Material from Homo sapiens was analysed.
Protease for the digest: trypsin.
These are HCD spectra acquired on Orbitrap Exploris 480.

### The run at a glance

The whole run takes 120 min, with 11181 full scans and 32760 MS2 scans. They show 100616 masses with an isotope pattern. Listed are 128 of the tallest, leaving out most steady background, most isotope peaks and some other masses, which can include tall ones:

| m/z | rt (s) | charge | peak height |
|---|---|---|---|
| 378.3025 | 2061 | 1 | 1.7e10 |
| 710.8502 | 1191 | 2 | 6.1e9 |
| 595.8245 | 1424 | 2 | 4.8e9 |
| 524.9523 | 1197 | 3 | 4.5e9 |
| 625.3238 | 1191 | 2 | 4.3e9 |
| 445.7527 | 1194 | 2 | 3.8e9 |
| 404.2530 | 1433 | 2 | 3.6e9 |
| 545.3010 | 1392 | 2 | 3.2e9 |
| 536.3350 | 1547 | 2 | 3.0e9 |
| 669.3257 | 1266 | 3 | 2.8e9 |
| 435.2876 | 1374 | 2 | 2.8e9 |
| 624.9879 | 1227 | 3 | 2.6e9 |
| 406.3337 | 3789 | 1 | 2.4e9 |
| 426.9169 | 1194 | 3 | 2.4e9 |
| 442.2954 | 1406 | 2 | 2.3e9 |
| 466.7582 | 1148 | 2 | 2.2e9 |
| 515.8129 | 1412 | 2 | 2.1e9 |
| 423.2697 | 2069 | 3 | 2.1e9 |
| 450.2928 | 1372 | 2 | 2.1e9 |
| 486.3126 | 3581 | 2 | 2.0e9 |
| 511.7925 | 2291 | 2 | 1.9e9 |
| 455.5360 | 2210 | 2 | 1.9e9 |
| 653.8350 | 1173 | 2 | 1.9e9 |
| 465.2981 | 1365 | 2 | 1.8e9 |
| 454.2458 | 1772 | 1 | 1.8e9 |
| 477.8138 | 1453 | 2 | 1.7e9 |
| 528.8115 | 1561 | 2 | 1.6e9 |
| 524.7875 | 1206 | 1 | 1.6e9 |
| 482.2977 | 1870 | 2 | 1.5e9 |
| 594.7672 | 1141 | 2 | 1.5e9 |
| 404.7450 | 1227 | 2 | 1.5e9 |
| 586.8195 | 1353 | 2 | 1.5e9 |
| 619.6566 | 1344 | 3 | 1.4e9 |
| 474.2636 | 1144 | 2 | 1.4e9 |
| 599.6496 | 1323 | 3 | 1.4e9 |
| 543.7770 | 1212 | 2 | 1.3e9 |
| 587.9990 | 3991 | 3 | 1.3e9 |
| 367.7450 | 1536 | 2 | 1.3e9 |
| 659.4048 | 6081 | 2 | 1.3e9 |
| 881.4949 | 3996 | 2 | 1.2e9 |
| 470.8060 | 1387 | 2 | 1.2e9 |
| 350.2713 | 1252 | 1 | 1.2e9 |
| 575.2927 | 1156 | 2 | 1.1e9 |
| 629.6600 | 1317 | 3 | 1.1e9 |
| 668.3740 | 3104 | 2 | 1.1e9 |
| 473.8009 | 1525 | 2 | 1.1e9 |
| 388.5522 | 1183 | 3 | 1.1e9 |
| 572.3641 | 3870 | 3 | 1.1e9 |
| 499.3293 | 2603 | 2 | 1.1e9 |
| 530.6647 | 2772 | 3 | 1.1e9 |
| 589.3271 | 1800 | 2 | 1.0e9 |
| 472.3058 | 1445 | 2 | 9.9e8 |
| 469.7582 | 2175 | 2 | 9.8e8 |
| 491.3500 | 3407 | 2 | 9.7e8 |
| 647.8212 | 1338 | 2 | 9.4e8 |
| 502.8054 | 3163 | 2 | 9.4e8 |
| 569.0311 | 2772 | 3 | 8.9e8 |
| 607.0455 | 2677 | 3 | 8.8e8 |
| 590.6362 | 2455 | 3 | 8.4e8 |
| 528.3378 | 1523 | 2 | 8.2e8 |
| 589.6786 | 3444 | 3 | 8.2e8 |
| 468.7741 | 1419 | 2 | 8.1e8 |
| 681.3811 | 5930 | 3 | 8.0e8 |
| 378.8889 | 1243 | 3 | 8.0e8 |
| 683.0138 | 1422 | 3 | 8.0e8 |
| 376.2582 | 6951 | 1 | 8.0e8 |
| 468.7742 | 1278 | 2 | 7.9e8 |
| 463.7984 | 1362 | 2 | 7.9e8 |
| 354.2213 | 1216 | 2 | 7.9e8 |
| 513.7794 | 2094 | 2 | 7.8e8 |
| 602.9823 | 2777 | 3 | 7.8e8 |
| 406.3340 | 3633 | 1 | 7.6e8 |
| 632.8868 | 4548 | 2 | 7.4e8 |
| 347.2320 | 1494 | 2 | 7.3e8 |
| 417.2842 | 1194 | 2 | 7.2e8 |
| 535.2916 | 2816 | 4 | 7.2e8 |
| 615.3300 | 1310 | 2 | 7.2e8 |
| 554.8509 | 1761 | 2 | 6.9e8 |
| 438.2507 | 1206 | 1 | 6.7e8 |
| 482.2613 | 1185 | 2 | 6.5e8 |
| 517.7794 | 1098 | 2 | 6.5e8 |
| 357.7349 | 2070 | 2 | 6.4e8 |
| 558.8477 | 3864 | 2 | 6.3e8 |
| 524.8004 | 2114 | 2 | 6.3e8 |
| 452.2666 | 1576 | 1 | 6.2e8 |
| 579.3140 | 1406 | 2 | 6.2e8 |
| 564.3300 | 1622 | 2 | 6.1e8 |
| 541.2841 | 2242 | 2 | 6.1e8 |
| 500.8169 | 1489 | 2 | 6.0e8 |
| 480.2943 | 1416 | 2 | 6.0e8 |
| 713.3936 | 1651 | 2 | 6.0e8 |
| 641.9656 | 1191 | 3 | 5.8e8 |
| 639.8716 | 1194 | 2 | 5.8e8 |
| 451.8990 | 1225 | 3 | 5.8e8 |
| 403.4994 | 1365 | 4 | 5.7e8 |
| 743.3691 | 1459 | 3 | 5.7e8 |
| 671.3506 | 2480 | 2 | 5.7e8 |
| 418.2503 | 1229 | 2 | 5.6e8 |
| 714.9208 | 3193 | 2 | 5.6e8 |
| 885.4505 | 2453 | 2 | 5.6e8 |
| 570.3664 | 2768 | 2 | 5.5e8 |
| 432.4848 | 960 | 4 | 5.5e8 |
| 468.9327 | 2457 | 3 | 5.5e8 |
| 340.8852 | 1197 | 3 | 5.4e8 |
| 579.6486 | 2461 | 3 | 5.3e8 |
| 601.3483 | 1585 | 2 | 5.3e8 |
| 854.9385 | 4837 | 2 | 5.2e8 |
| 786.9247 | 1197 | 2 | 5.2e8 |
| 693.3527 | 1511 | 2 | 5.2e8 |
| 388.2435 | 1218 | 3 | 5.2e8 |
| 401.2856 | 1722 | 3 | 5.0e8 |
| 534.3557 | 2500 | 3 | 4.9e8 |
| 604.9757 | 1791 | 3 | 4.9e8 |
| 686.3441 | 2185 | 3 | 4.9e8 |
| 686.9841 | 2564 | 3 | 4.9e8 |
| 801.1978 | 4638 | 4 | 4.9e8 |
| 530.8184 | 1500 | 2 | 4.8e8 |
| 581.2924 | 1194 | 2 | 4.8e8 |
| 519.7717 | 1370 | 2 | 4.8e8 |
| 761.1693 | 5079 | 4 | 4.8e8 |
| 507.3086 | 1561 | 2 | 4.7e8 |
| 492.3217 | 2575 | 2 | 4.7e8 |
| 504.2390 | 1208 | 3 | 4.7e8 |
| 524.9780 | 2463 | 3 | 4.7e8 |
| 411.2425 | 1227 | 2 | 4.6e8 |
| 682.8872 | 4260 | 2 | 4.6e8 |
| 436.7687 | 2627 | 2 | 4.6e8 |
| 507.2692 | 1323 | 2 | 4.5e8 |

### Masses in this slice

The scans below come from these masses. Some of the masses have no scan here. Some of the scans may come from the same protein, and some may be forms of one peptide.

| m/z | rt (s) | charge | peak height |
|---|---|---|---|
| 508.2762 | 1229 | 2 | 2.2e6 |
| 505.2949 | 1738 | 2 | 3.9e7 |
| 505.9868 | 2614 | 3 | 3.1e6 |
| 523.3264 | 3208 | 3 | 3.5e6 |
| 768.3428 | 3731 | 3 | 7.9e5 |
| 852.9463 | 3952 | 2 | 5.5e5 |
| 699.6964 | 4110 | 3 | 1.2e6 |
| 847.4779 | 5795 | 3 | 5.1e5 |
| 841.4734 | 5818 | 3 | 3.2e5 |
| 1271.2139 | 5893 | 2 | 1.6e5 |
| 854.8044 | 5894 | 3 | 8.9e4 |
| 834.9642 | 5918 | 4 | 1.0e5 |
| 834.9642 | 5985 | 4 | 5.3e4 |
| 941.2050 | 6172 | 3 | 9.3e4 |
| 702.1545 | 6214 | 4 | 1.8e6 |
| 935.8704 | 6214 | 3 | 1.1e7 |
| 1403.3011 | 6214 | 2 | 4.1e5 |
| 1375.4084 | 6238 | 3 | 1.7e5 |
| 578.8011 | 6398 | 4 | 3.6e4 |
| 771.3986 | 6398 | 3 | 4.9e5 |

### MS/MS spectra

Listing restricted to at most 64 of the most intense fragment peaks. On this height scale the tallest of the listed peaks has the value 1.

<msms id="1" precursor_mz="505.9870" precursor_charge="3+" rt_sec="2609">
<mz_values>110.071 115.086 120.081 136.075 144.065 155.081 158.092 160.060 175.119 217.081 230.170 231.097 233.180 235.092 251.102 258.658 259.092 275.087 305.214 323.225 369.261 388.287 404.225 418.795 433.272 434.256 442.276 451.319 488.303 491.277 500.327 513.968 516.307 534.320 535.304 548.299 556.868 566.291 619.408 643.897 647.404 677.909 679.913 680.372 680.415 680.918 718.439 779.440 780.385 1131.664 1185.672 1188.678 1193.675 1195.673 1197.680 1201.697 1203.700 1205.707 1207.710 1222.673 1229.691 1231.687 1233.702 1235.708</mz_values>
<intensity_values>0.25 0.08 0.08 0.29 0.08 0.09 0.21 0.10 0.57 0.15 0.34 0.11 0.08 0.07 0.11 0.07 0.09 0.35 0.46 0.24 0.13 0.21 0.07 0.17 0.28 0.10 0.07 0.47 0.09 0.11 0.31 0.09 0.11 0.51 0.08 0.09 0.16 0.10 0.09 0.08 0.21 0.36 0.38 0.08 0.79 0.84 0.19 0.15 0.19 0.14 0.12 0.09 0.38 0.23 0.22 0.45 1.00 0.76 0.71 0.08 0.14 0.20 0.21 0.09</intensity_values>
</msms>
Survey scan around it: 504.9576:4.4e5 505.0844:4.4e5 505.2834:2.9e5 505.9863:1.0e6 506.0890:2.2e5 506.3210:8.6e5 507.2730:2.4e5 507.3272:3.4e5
Peptide call: [TMTpro]-K[TMTpro]VYIQTR (0.90)
Source protein: ADAMTS-like protein 1 (ADAMTSL1, Q8N6G6)
Identified fragments: Y immonium (136.075); y1-NH3 (158.092); y1 (175.119); whole tag (305.214); b1^2 (369.261); y3 (404.225); b2^2 (418.795); b3^2 (500.327); b4^2 (556.868); y5 (680.372); y6 (779.440)

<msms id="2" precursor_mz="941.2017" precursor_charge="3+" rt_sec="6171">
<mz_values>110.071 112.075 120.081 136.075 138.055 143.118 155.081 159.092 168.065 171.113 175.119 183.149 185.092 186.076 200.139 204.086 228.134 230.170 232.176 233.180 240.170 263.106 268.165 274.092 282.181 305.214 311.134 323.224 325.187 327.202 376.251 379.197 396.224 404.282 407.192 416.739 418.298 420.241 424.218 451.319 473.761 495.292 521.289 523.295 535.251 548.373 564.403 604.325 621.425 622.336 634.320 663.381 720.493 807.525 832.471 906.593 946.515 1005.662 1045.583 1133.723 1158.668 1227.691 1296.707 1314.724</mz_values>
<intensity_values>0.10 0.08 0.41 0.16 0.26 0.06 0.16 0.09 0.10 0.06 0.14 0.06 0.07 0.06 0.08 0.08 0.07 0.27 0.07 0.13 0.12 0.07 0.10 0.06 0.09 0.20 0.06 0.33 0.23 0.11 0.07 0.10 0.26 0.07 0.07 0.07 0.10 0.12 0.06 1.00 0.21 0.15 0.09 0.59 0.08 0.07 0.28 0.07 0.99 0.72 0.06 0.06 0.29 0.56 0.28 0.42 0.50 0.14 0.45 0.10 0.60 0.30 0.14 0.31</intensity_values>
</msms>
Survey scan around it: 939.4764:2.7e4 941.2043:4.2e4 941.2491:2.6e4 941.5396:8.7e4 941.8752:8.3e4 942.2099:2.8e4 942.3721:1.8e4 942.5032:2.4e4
Peptide call: [TMTpro]-DTTPLNVLC[Carbamidomethyl]SP[Oxidation]GIQVVSVGIK[TMTpro] (0.70) or other (0.30)
Source protein: Collagen alpha-1(VI) chain (COL6A1, P12109), if the peptide is right
Identified fragments: internal GI-CO (143.118); internal GI (171.113); internal LN-CO (200.139); internal LN (228.134); whole tag (305.214); internal PLN (325.187); internal LNV (327.202); b1 (420.241); y1 (451.319); b2 (521.289); y2 (564.403); b3-H2O (604.325); y3 (621.425); b3 (622.336); y4 (720.493); y5 (807.525); b5 (832.471); y6 (906.593); b6 (946.515); y7 (1005.662); b7 (1045.583); y8 (1133.723); b8 (1158.668)

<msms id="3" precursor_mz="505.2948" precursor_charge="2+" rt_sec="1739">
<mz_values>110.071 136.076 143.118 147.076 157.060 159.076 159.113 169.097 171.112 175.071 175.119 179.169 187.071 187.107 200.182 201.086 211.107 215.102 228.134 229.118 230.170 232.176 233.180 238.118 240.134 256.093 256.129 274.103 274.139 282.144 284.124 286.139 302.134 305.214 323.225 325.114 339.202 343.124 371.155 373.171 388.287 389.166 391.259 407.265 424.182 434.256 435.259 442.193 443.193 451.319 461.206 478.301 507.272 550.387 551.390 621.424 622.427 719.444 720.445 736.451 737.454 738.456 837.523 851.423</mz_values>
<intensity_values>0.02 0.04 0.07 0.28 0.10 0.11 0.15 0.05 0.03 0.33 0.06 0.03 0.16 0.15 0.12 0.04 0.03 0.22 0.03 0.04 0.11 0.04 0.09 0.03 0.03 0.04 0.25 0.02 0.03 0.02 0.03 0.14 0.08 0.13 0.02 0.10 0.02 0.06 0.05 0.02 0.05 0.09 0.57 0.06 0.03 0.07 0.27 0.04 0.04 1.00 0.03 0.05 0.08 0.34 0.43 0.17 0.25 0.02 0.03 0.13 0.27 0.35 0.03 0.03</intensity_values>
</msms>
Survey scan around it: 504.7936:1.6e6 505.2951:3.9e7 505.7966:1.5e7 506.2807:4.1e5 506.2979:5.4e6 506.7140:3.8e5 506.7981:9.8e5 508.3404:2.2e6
Peptide call: SSVDAVK[TMTpro] (0.98)
Source protein: Collagen alpha-1(VI) chain (COL6A1, P12109)
Identified fragments: a2 (147.076); b2-H2O (157.060); b2 (175.071); b3-H2O (256.129); b3 (274.139); internal SVD-H2O (284.124); internal VDA (286.139); internal SVD (302.134); whole tag (305.214); b4-H2O (371.155); internal SVDA (373.171); b4 (389.166); b5-H2O (442.193); y1 (451.319); y2 (550.387); y3 (621.424); y4 (736.451)

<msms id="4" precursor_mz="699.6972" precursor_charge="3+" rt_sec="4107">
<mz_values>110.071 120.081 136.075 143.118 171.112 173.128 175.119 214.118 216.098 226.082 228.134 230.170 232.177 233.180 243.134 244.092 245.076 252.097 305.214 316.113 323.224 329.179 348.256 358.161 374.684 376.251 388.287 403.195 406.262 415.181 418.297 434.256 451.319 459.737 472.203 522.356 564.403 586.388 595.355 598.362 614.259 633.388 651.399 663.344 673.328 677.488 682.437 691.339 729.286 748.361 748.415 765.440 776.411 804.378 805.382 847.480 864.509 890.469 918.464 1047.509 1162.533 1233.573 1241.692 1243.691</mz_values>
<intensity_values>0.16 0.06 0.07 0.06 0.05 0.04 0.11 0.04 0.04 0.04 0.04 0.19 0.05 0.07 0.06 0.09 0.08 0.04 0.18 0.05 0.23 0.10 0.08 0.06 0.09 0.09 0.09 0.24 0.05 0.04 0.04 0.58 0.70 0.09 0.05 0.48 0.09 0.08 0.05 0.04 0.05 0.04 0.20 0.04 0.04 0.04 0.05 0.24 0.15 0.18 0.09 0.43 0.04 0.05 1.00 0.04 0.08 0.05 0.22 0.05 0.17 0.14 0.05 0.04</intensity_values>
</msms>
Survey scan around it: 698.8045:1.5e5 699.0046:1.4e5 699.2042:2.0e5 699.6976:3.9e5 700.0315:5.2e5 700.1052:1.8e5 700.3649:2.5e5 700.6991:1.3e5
Peptide call: [TMTpro]-EPC[Carbamidomethyl]GGLEDAVNEAK[TMTpro] (0.99)
Source protein: Collagen alpha-1(VI) chain (COL6A1, P12109)
Identified fragments: internal GL-CO (143.118); internal GL (171.112); internal VN (214.118); internal NE-CO (216.098); internal NE-H2O (226.082); internal GGL (228.134); internal LE (243.134); internal NE (244.092); internal ED (245.076); whole tag (305.214); internal EDA (316.113); internal LED (358.161); a1 (406.262); internal GLED (415.181); b1 (434.256); y1 (451.319); y2 (522.356); internal PC[Carbamidomethyl]GGLE (614.259); y3-H2O (633.388); y3 (651.399); a3 (663.344); b3-H2O (673.328); b3 (691.339); b4 (748.361); y4-NH3 (748.415); y4 (765.440); b5 (805.382); y5-NH3 (847.480); y5 (864.509); a6 (890.469); b6 (918.464); b7 (1047.509); b8 (1162.533); b9 (1233.573)

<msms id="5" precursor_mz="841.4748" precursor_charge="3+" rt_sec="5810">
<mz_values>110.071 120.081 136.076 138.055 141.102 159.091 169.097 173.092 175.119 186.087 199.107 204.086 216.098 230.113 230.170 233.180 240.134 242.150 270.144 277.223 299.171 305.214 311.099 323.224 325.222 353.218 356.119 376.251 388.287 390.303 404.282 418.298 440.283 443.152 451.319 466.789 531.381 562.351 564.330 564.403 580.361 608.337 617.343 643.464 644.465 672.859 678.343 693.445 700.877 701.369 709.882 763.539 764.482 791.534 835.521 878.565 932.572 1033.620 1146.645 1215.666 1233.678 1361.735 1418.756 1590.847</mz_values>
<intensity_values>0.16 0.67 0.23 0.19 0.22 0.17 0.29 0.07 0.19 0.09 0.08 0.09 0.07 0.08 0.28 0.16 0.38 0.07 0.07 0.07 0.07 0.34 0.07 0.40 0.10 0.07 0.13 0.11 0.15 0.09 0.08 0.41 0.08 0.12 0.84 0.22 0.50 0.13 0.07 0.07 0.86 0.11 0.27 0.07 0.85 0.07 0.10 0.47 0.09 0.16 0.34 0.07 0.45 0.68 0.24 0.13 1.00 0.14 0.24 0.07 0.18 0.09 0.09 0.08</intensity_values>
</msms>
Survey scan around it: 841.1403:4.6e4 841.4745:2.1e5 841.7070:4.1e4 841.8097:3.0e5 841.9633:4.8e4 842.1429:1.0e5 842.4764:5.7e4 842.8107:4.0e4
Peptide call: [TMTpro]-LLLFSD[Dehydrated]GNSQGATPAAIEK[TMTpro] (0.80) or other (0.20)
Source protein: Collagen alpha-1(VI) chain (COL6A1, P12109), if the peptide is right
Identified fragments: F immonium (120.081); internal PA-CO (141.102); internal PA (169.097); internal AT (173.092); internal QG (186.087); internal TP (199.107); internal SQ (216.098); internal GAT (230.113); internal PAA (240.134); internal ATP (270.144); whole tag (305.214); internal PAAI (353.218); internal SD[Dehydrated]GN (356.119); a1 (390.303); b1 (418.298); y1 (451.319); y6^2 (466.789); b2 (531.381); y2-H2O (562.351); y2 (580.361); b3 (644.465); y3 (693.445); a4 (763.539); y4 (764.482); b4 (791.534); y5 (835.521); b5 (878.565); y6 (932.572); y7 (1033.620); b8 (1146.645); b9-H2O (1215.666); b9 (1233.678); b10 (1361.735); b11 (1418.756); b13 (1590.847)

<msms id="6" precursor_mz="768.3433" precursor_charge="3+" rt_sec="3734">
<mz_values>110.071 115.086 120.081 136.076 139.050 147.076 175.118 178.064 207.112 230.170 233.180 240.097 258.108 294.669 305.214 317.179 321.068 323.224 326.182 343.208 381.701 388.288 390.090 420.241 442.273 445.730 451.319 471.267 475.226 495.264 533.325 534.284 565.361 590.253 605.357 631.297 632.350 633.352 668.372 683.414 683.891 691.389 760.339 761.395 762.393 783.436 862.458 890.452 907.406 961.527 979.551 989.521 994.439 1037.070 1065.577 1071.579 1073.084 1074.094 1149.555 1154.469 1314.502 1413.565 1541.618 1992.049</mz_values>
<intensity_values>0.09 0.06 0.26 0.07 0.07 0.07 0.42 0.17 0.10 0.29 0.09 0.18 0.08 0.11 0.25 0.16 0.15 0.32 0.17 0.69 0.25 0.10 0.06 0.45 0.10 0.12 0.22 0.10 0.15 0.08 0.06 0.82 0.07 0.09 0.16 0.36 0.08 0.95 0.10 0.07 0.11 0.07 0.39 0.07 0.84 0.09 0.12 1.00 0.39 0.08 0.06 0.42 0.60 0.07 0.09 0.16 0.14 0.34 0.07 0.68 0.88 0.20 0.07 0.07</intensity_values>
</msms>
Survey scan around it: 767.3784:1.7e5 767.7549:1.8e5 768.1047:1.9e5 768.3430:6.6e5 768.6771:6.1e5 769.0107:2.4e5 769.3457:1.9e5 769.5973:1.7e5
Peptide call: [TMTpro]-N[Deamidated]NVEQVC[Carbamidomethyl]C[Carbamidomethyl]SFEC[Carbamidomethyl]QPAR (0.98)
Source protein: Collagen alpha-1(VI) chain (COL6A1, P12109)
Identified fragments: F immonium (120.081); y1 (175.118); internal EQ-H2O (240.097); internal EQ (258.108); whole tag (305.214); internal C[Carbamidomethyl]C[Carbamidomethyl] (321.068); y3-NH3 (326.182); y3 (343.208); b1 (420.241); y4 (471.267); b2 (534.284); a3 (605.357); y5 (631.297); b3 (633.352); y6 (760.339); b4 (762.393); a5 (862.458); b5 (890.452); y7 (907.406); a6 (961.527); b6 (989.521); y8 (994.439); b7 (1149.555); y9 (1154.469); y10 (1314.502); y11 (1413.565); y12 (1541.618)

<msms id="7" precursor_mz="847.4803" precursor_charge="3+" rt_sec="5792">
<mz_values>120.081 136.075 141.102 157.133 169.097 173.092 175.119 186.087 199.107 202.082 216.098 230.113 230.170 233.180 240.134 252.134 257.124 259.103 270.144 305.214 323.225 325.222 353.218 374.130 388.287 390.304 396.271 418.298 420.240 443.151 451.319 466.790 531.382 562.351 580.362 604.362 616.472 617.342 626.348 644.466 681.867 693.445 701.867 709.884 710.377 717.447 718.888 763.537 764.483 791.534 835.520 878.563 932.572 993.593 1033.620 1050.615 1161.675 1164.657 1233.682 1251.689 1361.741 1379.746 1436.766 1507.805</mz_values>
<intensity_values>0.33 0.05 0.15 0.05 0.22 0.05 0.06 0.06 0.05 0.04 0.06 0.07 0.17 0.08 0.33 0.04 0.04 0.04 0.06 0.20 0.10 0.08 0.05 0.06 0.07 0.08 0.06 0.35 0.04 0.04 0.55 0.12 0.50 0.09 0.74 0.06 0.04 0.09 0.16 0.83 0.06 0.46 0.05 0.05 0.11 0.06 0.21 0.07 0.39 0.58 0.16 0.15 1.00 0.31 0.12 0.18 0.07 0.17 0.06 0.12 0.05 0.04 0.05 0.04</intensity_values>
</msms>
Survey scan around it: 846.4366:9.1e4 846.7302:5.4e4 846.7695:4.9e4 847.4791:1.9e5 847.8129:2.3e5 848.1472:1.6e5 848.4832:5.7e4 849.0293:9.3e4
Peptide call: [TMTpro]-LLLFSDGNSQGATPAAIEK[TMTpro] (0.99)
Source protein: Collagen alpha-1(VI) chain (COL6A1, P12109)
Identified fragments: F immonium (120.081); internal PA-CO (141.102); internal PA (169.097); internal AT (173.092); internal QG (186.087); internal TP (199.107); internal NS (202.082); internal SQ (216.098); internal GAT (230.113); internal PAA (240.134); internal ATP-H2O (252.134); internal QGA (257.124); internal GNS (259.103); internal ATP (270.144); whole tag (305.214); internal PAAI (353.218); internal SDGN (374.130); a1 (390.304); b1 (418.298); y1 (451.319); y6^2 (466.790); b2 (531.382); y2-H2O (562.351); y2 (580.362); a3 (616.472); b3 (644.466); y3 (693.445); a4 (763.537); y4 (764.483); b4 (791.534); y5 (835.520); b5 (878.563); y6 (932.572); b6 (993.593); y7 (1033.620); b7 (1050.615); y9 (1161.675); b8 (1164.657); b9-H2O (1233.682); b9 (1251.689); b10-H2O (1361.741); b10 (1379.746); b11 (1436.766); b12 (1507.805)

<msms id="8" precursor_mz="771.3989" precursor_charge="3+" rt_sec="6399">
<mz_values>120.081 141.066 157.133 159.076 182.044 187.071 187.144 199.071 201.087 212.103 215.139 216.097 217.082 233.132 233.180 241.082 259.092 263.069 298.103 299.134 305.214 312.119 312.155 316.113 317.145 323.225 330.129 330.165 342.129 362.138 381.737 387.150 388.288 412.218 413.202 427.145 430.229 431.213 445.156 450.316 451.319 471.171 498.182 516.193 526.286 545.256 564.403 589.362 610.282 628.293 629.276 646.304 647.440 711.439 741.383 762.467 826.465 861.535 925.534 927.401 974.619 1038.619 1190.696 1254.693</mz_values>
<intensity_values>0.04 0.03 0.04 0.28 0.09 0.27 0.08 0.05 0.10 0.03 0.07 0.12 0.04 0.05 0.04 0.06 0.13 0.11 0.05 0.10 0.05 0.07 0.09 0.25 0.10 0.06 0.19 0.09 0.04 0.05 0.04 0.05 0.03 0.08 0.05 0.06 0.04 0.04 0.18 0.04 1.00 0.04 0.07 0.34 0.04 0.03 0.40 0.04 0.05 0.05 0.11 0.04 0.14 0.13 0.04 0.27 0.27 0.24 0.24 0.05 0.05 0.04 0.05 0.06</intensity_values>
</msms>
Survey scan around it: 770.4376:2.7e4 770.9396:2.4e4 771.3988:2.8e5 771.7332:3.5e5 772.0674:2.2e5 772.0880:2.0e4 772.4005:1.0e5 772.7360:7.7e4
Peptide call: DAEEAISQTIDTIVDM[Oxidation]IK[TMTpro] (0.99)
Source protein: Collagen alpha-1(VI) chain (COL6A1, P12109)
Identified fragments: a2 (159.076); b2 (187.071); internal TI-CO (187.144); internal DT-H2O (199.071); internal AE (201.087); internal TI (215.139); internal SQ (216.097); internal DT (217.082); internal EE-H2O (241.082); internal EE (259.092); internal DM[Oxidation] (263.069); b3-H2O (298.103); internal SQT-H2O (299.134); whole tag (305.214); internal AEE-H2O (312.119); internal TID-H2O (312.155); b3 (316.113); internal SQT (317.145); internal AEE (330.129); internal TID (330.165); internal VDM[Oxidation] (362.138); b4-H2O (427.145); internal ISQT (430.229); internal TIDT (431.213); b4 (445.156); y1 (451.319); b5-H2O (498.182); b5 (516.193); y2 (564.403); b6 (629.276); y3-CH4SO (647.440); y3 (711.439); y4-CH4SO (762.467); y4 (826.465); y5-CH4SO (861.535); y5 (925.534); b9-H2O (927.401); y6-CH4SO (974.619); y6 (1038.619); y8-CH4SO (1190.696); y8 (1254.693)

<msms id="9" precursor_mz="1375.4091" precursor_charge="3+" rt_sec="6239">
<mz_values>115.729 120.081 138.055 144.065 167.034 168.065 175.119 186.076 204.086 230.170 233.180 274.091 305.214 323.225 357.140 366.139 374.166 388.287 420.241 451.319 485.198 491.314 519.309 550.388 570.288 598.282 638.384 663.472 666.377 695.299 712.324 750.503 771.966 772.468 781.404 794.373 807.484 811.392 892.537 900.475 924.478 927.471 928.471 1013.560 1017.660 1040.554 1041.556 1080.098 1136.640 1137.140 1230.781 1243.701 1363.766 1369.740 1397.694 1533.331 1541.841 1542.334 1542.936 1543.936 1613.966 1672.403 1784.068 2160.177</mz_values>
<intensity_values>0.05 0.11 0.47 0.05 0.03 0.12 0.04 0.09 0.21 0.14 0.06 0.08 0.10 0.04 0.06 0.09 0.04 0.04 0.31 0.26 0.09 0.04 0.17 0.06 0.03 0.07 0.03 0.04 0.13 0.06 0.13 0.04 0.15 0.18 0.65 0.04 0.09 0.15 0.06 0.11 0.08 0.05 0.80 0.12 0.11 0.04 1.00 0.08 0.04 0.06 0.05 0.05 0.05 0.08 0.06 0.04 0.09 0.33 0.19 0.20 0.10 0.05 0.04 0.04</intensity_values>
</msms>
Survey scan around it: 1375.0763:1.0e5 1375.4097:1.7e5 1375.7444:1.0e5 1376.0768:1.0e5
Peptide call: [TMTpro]-DVFDFIPGSDQLNVISC[Carbamidomethyl]QGLAPSQGRPGLSLVK[TMTpro] via the M+1 peak (0.90)
Source protein: Collagen alpha-1(VI) chain (COL6A1, P12109)
Identified fragments: F immonium (120.081); whole tag (305.214); internal PGSD (357.140); b1 (420.241); y1 (451.319); internal PGSDQ (485.198); a2 (491.314); b2 (519.309); y2 (550.388); internal PGSDQL (598.282); a3 (638.384); y3 (663.472); b3 (666.377); y4 (750.503); y12^2 (771.966); y12^2+i (772.468); b4 (781.404); y13^2 (807.484); y15^2 (892.537); a5 (900.475); b5 (928.471); a6 (1013.560); y7 (1017.660); b6 (1041.556); y18^2 (1080.098); y19^2 (1136.640); y19^2+i (1137.140); y9 (1230.781); y23^2 (1363.766); b10 (1397.694); y27-NH3^2 (1533.331); y27^2 (1541.841); y27^2+i (1542.334); y12 (1542.936); y12+i (1543.936); y13 (1613.966); y15 (1784.068)

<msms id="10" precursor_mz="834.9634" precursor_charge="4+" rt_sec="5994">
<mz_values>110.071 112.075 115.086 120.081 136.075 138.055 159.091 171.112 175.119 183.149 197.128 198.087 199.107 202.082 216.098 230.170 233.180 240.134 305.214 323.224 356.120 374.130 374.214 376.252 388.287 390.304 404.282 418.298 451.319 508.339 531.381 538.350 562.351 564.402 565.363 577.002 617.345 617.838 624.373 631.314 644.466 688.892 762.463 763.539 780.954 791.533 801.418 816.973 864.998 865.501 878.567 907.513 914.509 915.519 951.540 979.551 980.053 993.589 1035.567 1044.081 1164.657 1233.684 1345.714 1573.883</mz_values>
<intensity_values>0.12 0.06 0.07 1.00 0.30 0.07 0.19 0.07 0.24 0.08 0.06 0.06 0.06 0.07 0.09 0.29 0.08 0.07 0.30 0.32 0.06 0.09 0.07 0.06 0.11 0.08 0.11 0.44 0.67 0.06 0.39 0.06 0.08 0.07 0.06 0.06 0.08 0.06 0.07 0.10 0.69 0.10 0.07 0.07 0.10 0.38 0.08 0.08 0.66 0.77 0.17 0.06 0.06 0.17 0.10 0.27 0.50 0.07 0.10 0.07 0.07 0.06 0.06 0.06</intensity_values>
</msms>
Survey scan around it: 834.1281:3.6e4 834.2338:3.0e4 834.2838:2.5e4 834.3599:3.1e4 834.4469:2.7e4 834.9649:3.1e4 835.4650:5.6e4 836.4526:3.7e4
Compared with scan 7, the neutral mass is about 796.41 Da heavier. Recurring here: scan 7's b1, b2, b3, b4, b5, b6 and b8. Moved by the same mass, divided by the ion's charge: that scan's y6^2 to 864.998 (y13^2 here).
Peptide call: [TMTpro]-LLLFSDGNSQGATPAAIE[Methyl]K[TMTpro]AVQEAQR (0.80) or [TMTpro]-LLLFSDGNSQGATPAAIEK[TMTpro]AVQE[Methyl]AQR (0.05) or other (0.15)
These differ only in where the modification sits.
Source protein: Collagen alpha-1(VI) chain (COL6A1, P12109)
Identified fragments (first sequence): F immonium (120.081); internal AV (171.112); y1 (175.119); internal SQ-H2O (198.087); internal TP (199.107); internal NS (202.082); internal SQ (216.098); internal PAA (240.134); whole tag (305.214); internal SDGN (374.130); y3 (374.214); a1 (390.304); b1 (418.298); b2 (531.381); y13^3 (577.002); y5 (631.314); b3 (644.466); y9^2 (688.892); a4 (763.539); y11^2 (780.954); b4 (791.533); y7 (801.418); y13^2 (864.998); y13^2+i (865.501); b5 (878.567); y14^2 (915.519); y16^2 (979.551); y16^2+i (980.053); b6 (993.589); b8 (1164.657); b9-H2O (1233.684)

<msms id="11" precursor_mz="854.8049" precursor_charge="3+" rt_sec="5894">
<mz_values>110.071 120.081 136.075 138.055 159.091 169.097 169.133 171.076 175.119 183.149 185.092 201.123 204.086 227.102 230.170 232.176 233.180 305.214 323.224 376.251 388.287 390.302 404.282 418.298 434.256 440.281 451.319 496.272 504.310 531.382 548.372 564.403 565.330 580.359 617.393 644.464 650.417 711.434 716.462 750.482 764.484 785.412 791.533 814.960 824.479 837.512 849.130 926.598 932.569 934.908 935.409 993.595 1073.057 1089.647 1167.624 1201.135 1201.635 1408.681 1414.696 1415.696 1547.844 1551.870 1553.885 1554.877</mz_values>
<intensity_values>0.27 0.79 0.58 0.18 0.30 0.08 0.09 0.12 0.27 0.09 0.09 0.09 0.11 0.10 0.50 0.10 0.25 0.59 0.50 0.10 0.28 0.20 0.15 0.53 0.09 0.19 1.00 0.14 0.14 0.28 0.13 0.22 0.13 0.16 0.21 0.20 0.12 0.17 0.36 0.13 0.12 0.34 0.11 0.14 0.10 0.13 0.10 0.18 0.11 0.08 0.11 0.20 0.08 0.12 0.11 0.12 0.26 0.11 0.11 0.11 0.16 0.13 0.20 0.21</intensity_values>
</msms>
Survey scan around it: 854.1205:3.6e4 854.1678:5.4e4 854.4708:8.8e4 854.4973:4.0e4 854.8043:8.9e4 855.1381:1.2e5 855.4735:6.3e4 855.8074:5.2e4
Against scan 7, the neutral mass is about 21.97 Da heavier. Shared peaks include scan 7's b1, b2, b3, b4, y1, y2, y4 and y6.
Peptide call: [TMTpro]-LLLFSDGNSQGATPAAIEK[TMTpro] + a sodium ion in place of a proton (+21.982 Da) (site open) (0.90)
Source protein: Collagen alpha-1(VI) chain (COL6A1, P12109)
Identified fragments: F immonium (120.081); whole tag (305.214); a1 (390.302); b1 (418.298); y1 (451.319); b2 (531.382); y2 (580.359); b3 (644.464); y4 (764.484); b4 (791.533); parent-NH3^3 (849.130); y6 (932.569); y18^2 (1073.057); y13 (1547.844)

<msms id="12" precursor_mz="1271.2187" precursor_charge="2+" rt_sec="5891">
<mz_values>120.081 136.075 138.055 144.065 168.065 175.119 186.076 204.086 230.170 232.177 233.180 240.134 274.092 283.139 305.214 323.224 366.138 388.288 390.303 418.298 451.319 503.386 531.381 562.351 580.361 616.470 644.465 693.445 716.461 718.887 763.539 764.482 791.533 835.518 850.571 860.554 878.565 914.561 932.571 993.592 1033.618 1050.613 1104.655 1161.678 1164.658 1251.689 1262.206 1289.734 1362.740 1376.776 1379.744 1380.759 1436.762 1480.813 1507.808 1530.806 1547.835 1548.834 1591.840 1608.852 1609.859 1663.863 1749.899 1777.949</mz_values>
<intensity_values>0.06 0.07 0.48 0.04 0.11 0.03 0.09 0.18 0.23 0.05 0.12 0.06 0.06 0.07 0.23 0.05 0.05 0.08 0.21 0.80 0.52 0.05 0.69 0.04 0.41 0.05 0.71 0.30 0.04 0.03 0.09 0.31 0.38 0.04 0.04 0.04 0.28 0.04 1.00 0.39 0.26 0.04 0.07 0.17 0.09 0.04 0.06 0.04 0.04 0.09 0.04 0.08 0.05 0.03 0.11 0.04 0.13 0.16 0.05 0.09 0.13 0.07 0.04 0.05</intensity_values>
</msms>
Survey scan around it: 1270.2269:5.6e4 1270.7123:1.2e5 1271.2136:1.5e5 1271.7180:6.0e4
Peptide call: [TMTpro]-LLLFSDGNSQGATPAAIEK[TMTpro] via the M+1 peak (0.99)
Source protein: Collagen alpha-1(VI) chain (COL6A1, P12109)
Identified fragments: F immonium (120.081); internal PAA (240.134); whole tag (305.214); a1 (390.303); b1 (418.298); y1 (451.319); a2 (503.386); b2 (531.381); y2-H2O (562.351); y2 (580.361); a3 (616.470); b3 (644.465); y3 (693.445); a4 (763.539); y4 (764.482); b4 (791.533); y5 (835.518); a5 (850.571); b5-H2O (860.554); b5 (878.565); y6-H2O (914.561); y6 (932.571); b6 (993.592); y7 (1033.618); b7 (1050.613); y8 (1104.655); y9 (1161.678); b8 (1164.658); b9 (1251.689); parent-NH3^2 (1262.206); y10 (1289.734); y11 (1376.776); b10 (1379.744); b11 (1436.762); b12 (1507.808); y13-NH3 (1530.806); y13 (1547.835); y13+i (1548.834); b13 (1608.852); b13+i (1609.859); y15 (1749.899)

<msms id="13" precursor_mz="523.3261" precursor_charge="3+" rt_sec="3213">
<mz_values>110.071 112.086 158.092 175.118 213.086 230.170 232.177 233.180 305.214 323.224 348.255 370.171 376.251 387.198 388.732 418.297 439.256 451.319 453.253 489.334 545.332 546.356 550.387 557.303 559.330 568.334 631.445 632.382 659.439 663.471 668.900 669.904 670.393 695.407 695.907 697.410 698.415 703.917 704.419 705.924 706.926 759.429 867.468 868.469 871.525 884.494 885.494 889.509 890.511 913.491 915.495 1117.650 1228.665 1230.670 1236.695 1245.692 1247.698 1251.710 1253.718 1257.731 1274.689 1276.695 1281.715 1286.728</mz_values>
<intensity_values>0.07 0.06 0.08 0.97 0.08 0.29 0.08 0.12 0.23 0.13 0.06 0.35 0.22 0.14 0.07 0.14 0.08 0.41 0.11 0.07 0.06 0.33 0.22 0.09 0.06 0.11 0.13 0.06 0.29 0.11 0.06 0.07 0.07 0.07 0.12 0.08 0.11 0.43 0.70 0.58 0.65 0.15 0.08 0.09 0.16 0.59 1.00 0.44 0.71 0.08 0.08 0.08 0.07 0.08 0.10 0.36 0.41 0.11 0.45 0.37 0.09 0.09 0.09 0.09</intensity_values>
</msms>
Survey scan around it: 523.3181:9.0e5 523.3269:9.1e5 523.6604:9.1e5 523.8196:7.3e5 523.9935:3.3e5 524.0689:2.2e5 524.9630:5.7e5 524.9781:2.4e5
Peptide call: [TMTpro]-LSRDELVK[TMTpro] (0.90)
Source protein: Collagen alpha-1(VI) chain (COL6A1, P12109)
Identified fragments: R-NH3 immonium (112.086); whole tag (305.214); b4^2 (388.732); b1 (418.297); y1 (451.319); b5^2 (453.253); y2 (550.387); b7^2 (559.330); y3 (663.471); b4-NH3 (759.429); y5-NH3 (890.511); b7 (1117.650)

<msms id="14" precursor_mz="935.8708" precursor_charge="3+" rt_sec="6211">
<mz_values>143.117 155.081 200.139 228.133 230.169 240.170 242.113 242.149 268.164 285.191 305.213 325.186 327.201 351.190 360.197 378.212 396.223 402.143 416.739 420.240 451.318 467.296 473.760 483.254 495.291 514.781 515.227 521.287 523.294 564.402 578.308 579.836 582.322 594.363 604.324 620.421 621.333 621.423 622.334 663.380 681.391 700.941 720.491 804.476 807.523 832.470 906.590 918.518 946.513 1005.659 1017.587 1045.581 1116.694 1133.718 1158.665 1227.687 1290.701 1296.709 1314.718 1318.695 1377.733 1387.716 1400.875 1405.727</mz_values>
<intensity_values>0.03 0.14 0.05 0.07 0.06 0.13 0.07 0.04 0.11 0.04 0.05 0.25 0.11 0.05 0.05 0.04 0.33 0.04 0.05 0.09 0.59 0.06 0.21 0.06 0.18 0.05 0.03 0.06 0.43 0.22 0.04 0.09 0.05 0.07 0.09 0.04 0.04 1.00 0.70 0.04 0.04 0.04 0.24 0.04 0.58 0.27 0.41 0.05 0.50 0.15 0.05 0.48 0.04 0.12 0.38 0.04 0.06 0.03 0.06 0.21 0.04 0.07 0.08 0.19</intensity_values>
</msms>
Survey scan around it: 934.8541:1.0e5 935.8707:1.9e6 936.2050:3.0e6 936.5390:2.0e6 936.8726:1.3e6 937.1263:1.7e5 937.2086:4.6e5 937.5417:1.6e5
Peptide call: [TMTpro]-DTTPLNVLC[Carbamidomethyl]SPGIQVVSVGIK[TMTpro] (0.99)
Source protein: Collagen alpha-1(VI) chain (COL6A1, P12109)
Identified fragments: internal PG (155.081); internal LN-CO (200.139); internal LN (228.133); internal SPG (242.113); internal IQ (242.149); internal PGI (268.164); whole tag (305.213); internal PLN (325.186); internal LNV (327.201); internal PGIQ (396.223); internal C[Carbamidomethyl]SPG (402.143); b1 (420.240); y1 (451.318); internal PGIQV (495.291); b2 (521.287); y2 (564.402); internal PGIQVV (594.363); b3-H2O (604.324); y3 (621.423); b3 (622.334); y11^2 (700.941); y4 (720.491); a5 (804.476); y5 (807.523); b5 (832.470); y6 (906.590); a6 (918.518); b6 (946.513); y7 (1005.659); a7 (1017.587); b7 (1045.581); y8-NH3 (1116.694); y8 (1133.718); b8 (1158.665); a9 (1290.701); b9 (1318.695); a10 (1377.733); b10-H2O (1387.716); y11 (1400.875); b10 (1405.727)

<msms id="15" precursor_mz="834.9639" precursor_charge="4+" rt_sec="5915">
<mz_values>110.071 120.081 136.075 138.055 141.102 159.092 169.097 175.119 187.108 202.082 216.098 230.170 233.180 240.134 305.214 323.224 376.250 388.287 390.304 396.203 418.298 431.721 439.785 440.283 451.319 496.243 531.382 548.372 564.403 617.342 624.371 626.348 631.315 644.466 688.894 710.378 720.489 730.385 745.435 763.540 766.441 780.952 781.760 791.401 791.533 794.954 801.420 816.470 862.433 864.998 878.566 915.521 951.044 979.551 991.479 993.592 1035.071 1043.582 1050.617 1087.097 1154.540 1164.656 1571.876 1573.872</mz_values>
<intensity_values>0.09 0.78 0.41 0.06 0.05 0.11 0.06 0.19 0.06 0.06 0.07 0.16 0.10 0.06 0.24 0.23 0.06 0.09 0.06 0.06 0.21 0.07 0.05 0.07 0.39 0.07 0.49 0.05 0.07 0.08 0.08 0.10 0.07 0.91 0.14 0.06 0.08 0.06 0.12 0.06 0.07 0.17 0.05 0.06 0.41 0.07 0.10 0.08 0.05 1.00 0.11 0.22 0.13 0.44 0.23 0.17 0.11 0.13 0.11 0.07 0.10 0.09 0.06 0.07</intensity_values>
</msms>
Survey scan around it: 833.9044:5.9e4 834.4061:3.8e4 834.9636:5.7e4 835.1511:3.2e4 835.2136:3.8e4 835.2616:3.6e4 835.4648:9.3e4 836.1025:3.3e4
Compared with scan 7, this peptide measures about 796.41 Da heavier. The peaks in common include that scan's b1, b2, b3, b4, b5, b6, b7 and b8. Moved by the same mass, divided by the ion's charge: scan 7's y6^2 to 864.998 (y13^2 here).
Peptide call: [TMTpro]-LLLFSDGNSQGATPAAIE[Methyl]K[TMTpro]AVQEAQR (0.85) or other (0.15)
Source protein: Collagen alpha-1(VI) chain (COL6A1, P12109)
Identified fragments: F immonium (120.081); internal PA-CO (141.102); internal PA (169.097); y1 (175.119); internal NS (202.082); internal SQ (216.098); internal PAA (240.134); whole tag (305.214); a1 (390.304); b1 (418.298); b2 (531.382); y5 (631.315); b3 (644.466); y9^2 (688.894); y6 (730.385); y10^2 (745.435); a4 (763.540); y11^2 (780.952); b4 (791.533); y7 (801.420); y12^2 (816.470); y13^2 (864.998); b5 (878.566); y14^2 (915.521); y15^2 (951.044); y16^2 (979.551); b6 (993.592); y17-NH3^2 (1035.071); y17^2 (1043.582); b7 (1050.617); y18^2 (1087.097); b8 (1164.656)

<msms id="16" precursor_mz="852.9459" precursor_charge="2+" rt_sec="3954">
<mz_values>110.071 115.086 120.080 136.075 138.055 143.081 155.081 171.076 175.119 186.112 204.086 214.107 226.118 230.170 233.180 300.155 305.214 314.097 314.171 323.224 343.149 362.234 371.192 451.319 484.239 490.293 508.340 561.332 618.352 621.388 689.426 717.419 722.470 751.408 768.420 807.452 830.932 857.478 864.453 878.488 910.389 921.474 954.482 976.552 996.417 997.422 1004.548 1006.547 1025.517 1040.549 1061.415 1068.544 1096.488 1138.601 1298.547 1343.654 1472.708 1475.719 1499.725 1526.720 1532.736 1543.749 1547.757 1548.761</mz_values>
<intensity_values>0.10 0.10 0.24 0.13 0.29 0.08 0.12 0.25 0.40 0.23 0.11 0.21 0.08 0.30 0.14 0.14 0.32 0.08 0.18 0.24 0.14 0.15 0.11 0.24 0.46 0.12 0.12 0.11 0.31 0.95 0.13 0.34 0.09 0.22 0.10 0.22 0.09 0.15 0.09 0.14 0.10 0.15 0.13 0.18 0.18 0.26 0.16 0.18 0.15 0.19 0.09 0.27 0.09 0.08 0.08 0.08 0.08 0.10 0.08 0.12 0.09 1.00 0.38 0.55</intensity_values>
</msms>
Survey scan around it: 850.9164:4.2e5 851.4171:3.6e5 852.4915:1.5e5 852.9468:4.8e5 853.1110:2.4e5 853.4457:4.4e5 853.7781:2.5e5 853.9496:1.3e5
Peptide call: [TMTpro]-GGTFTGEALQYTR (0.80) or other (0.20)
Source protein: Collagen alpha-1(VI) chain (COL6A1, P12109), if the peptide is right
Identified fragments: F immonium (120.080); Y immonium (136.075); y1 (175.119); whole tag (305.214); b1 (362.234); y6 (751.408); b5 (768.420); b7 (954.482); b8 (1025.517); b9 (1138.601); y12 (1343.654)

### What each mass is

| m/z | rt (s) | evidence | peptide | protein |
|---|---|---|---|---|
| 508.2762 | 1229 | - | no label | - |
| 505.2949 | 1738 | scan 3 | SSVDAVK[TMTpro] | COL6A1 |
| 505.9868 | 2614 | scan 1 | [TMTpro]-K[TMTpro]VYIQTR | ADAMTSL1 |
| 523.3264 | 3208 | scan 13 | [TMTpro]-LSRDELVK[TMTpro] | COL6A1 |
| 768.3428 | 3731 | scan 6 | [TMTpro]-N[Deamidated]NVEQVC[Carbamidomethyl]C[Carbamidomethyl]SFEC[Carbamidomethyl]QPAR | COL6A1 |
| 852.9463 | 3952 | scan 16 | [TMTpro]-GGTFTGEALQYTR (uncertain) | COL6A1, if the peptide is right |
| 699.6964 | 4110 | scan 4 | [TMTpro]-EPC[Carbamidomethyl]GGLEDAVNEAK[TMTpro] | COL6A1 |
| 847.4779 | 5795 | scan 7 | [TMTpro]-LLLFSDGNSQGATPAAIEK[TMTpro] | COL6A1 |
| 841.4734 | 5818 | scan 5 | [TMTpro]-LLLFSD[Dehydrated]GNSQGATPAAIEK[TMTpro] (uncertain) | COL6A1, if the peptide is right |
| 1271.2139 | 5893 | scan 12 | [TMTpro]-LLLFSDGNSQGATPAAIEK[TMTpro] via the M+1 peak | COL6A1 |
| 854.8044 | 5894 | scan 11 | [TMTpro]-LLLFSDGNSQGATPAAIEK[TMTpro] plus a sodium ion in place of a proton (+21.982 Da), site not determined | COL6A1 |
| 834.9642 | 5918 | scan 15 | [TMTpro]-LLLFSDGNSQGATPAAIE[Methyl]K[TMTpro]AVQEAQR | COL6A1 |
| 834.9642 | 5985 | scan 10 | [TMTpro]-LLLFSDGNSQGATPAAIE[Methyl]K[TMTpro]AVQEAQR (site uncertain) | COL6A1 |
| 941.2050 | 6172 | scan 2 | [TMTpro]-DTTPLNVLC[Carbamidomethyl]SP[Oxidation]GIQVVSVGIK[TMTpro] (uncertain) | COL6A1, if the peptide is right |
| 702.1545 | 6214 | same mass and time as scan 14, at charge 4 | [TMTpro]-DTTPLNVLC[Carbamidomethyl]SPGIQVVSVGIK[TMTpro] | COL6A1 |
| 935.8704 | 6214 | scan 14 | [TMTpro]-DTTPLNVLC[Carbamidomethyl]SPGIQVVSVGIK[TMTpro] | COL6A1 |
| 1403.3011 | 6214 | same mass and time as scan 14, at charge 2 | [TMTpro]-DTTPLNVLC[Carbamidomethyl]SPGIQVVSVGIK[TMTpro] | COL6A1 |
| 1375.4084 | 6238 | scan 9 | [TMTpro]-DVFDFIPGSDQLNVISC[Carbamidomethyl]QGLAPSQGRPGLSLVK[TMTpro] via the M+1 peak | COL6A1 |
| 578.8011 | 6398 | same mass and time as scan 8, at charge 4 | DAEEAISQTIDTIVDM[Oxidation]IK[TMTpro] | COL6A1 |
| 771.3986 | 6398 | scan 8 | DAEEAISQTIDTIVDM[Oxidation]IK[TMTpro] | COL6A1 |

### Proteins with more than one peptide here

- Scans 3, 4, 6, 7, 8, 9, 10, 11, 12, 13, 14 and 15: 9 peptides of Collagen alpha-1(VI) chain (COL6A1, P12109). These scans cover residues 115-121, 167-180, 223-256, 645-652, 737-790 and 939-964 of its 1028 residues. Scans 2, 5 and 16 may belong here too.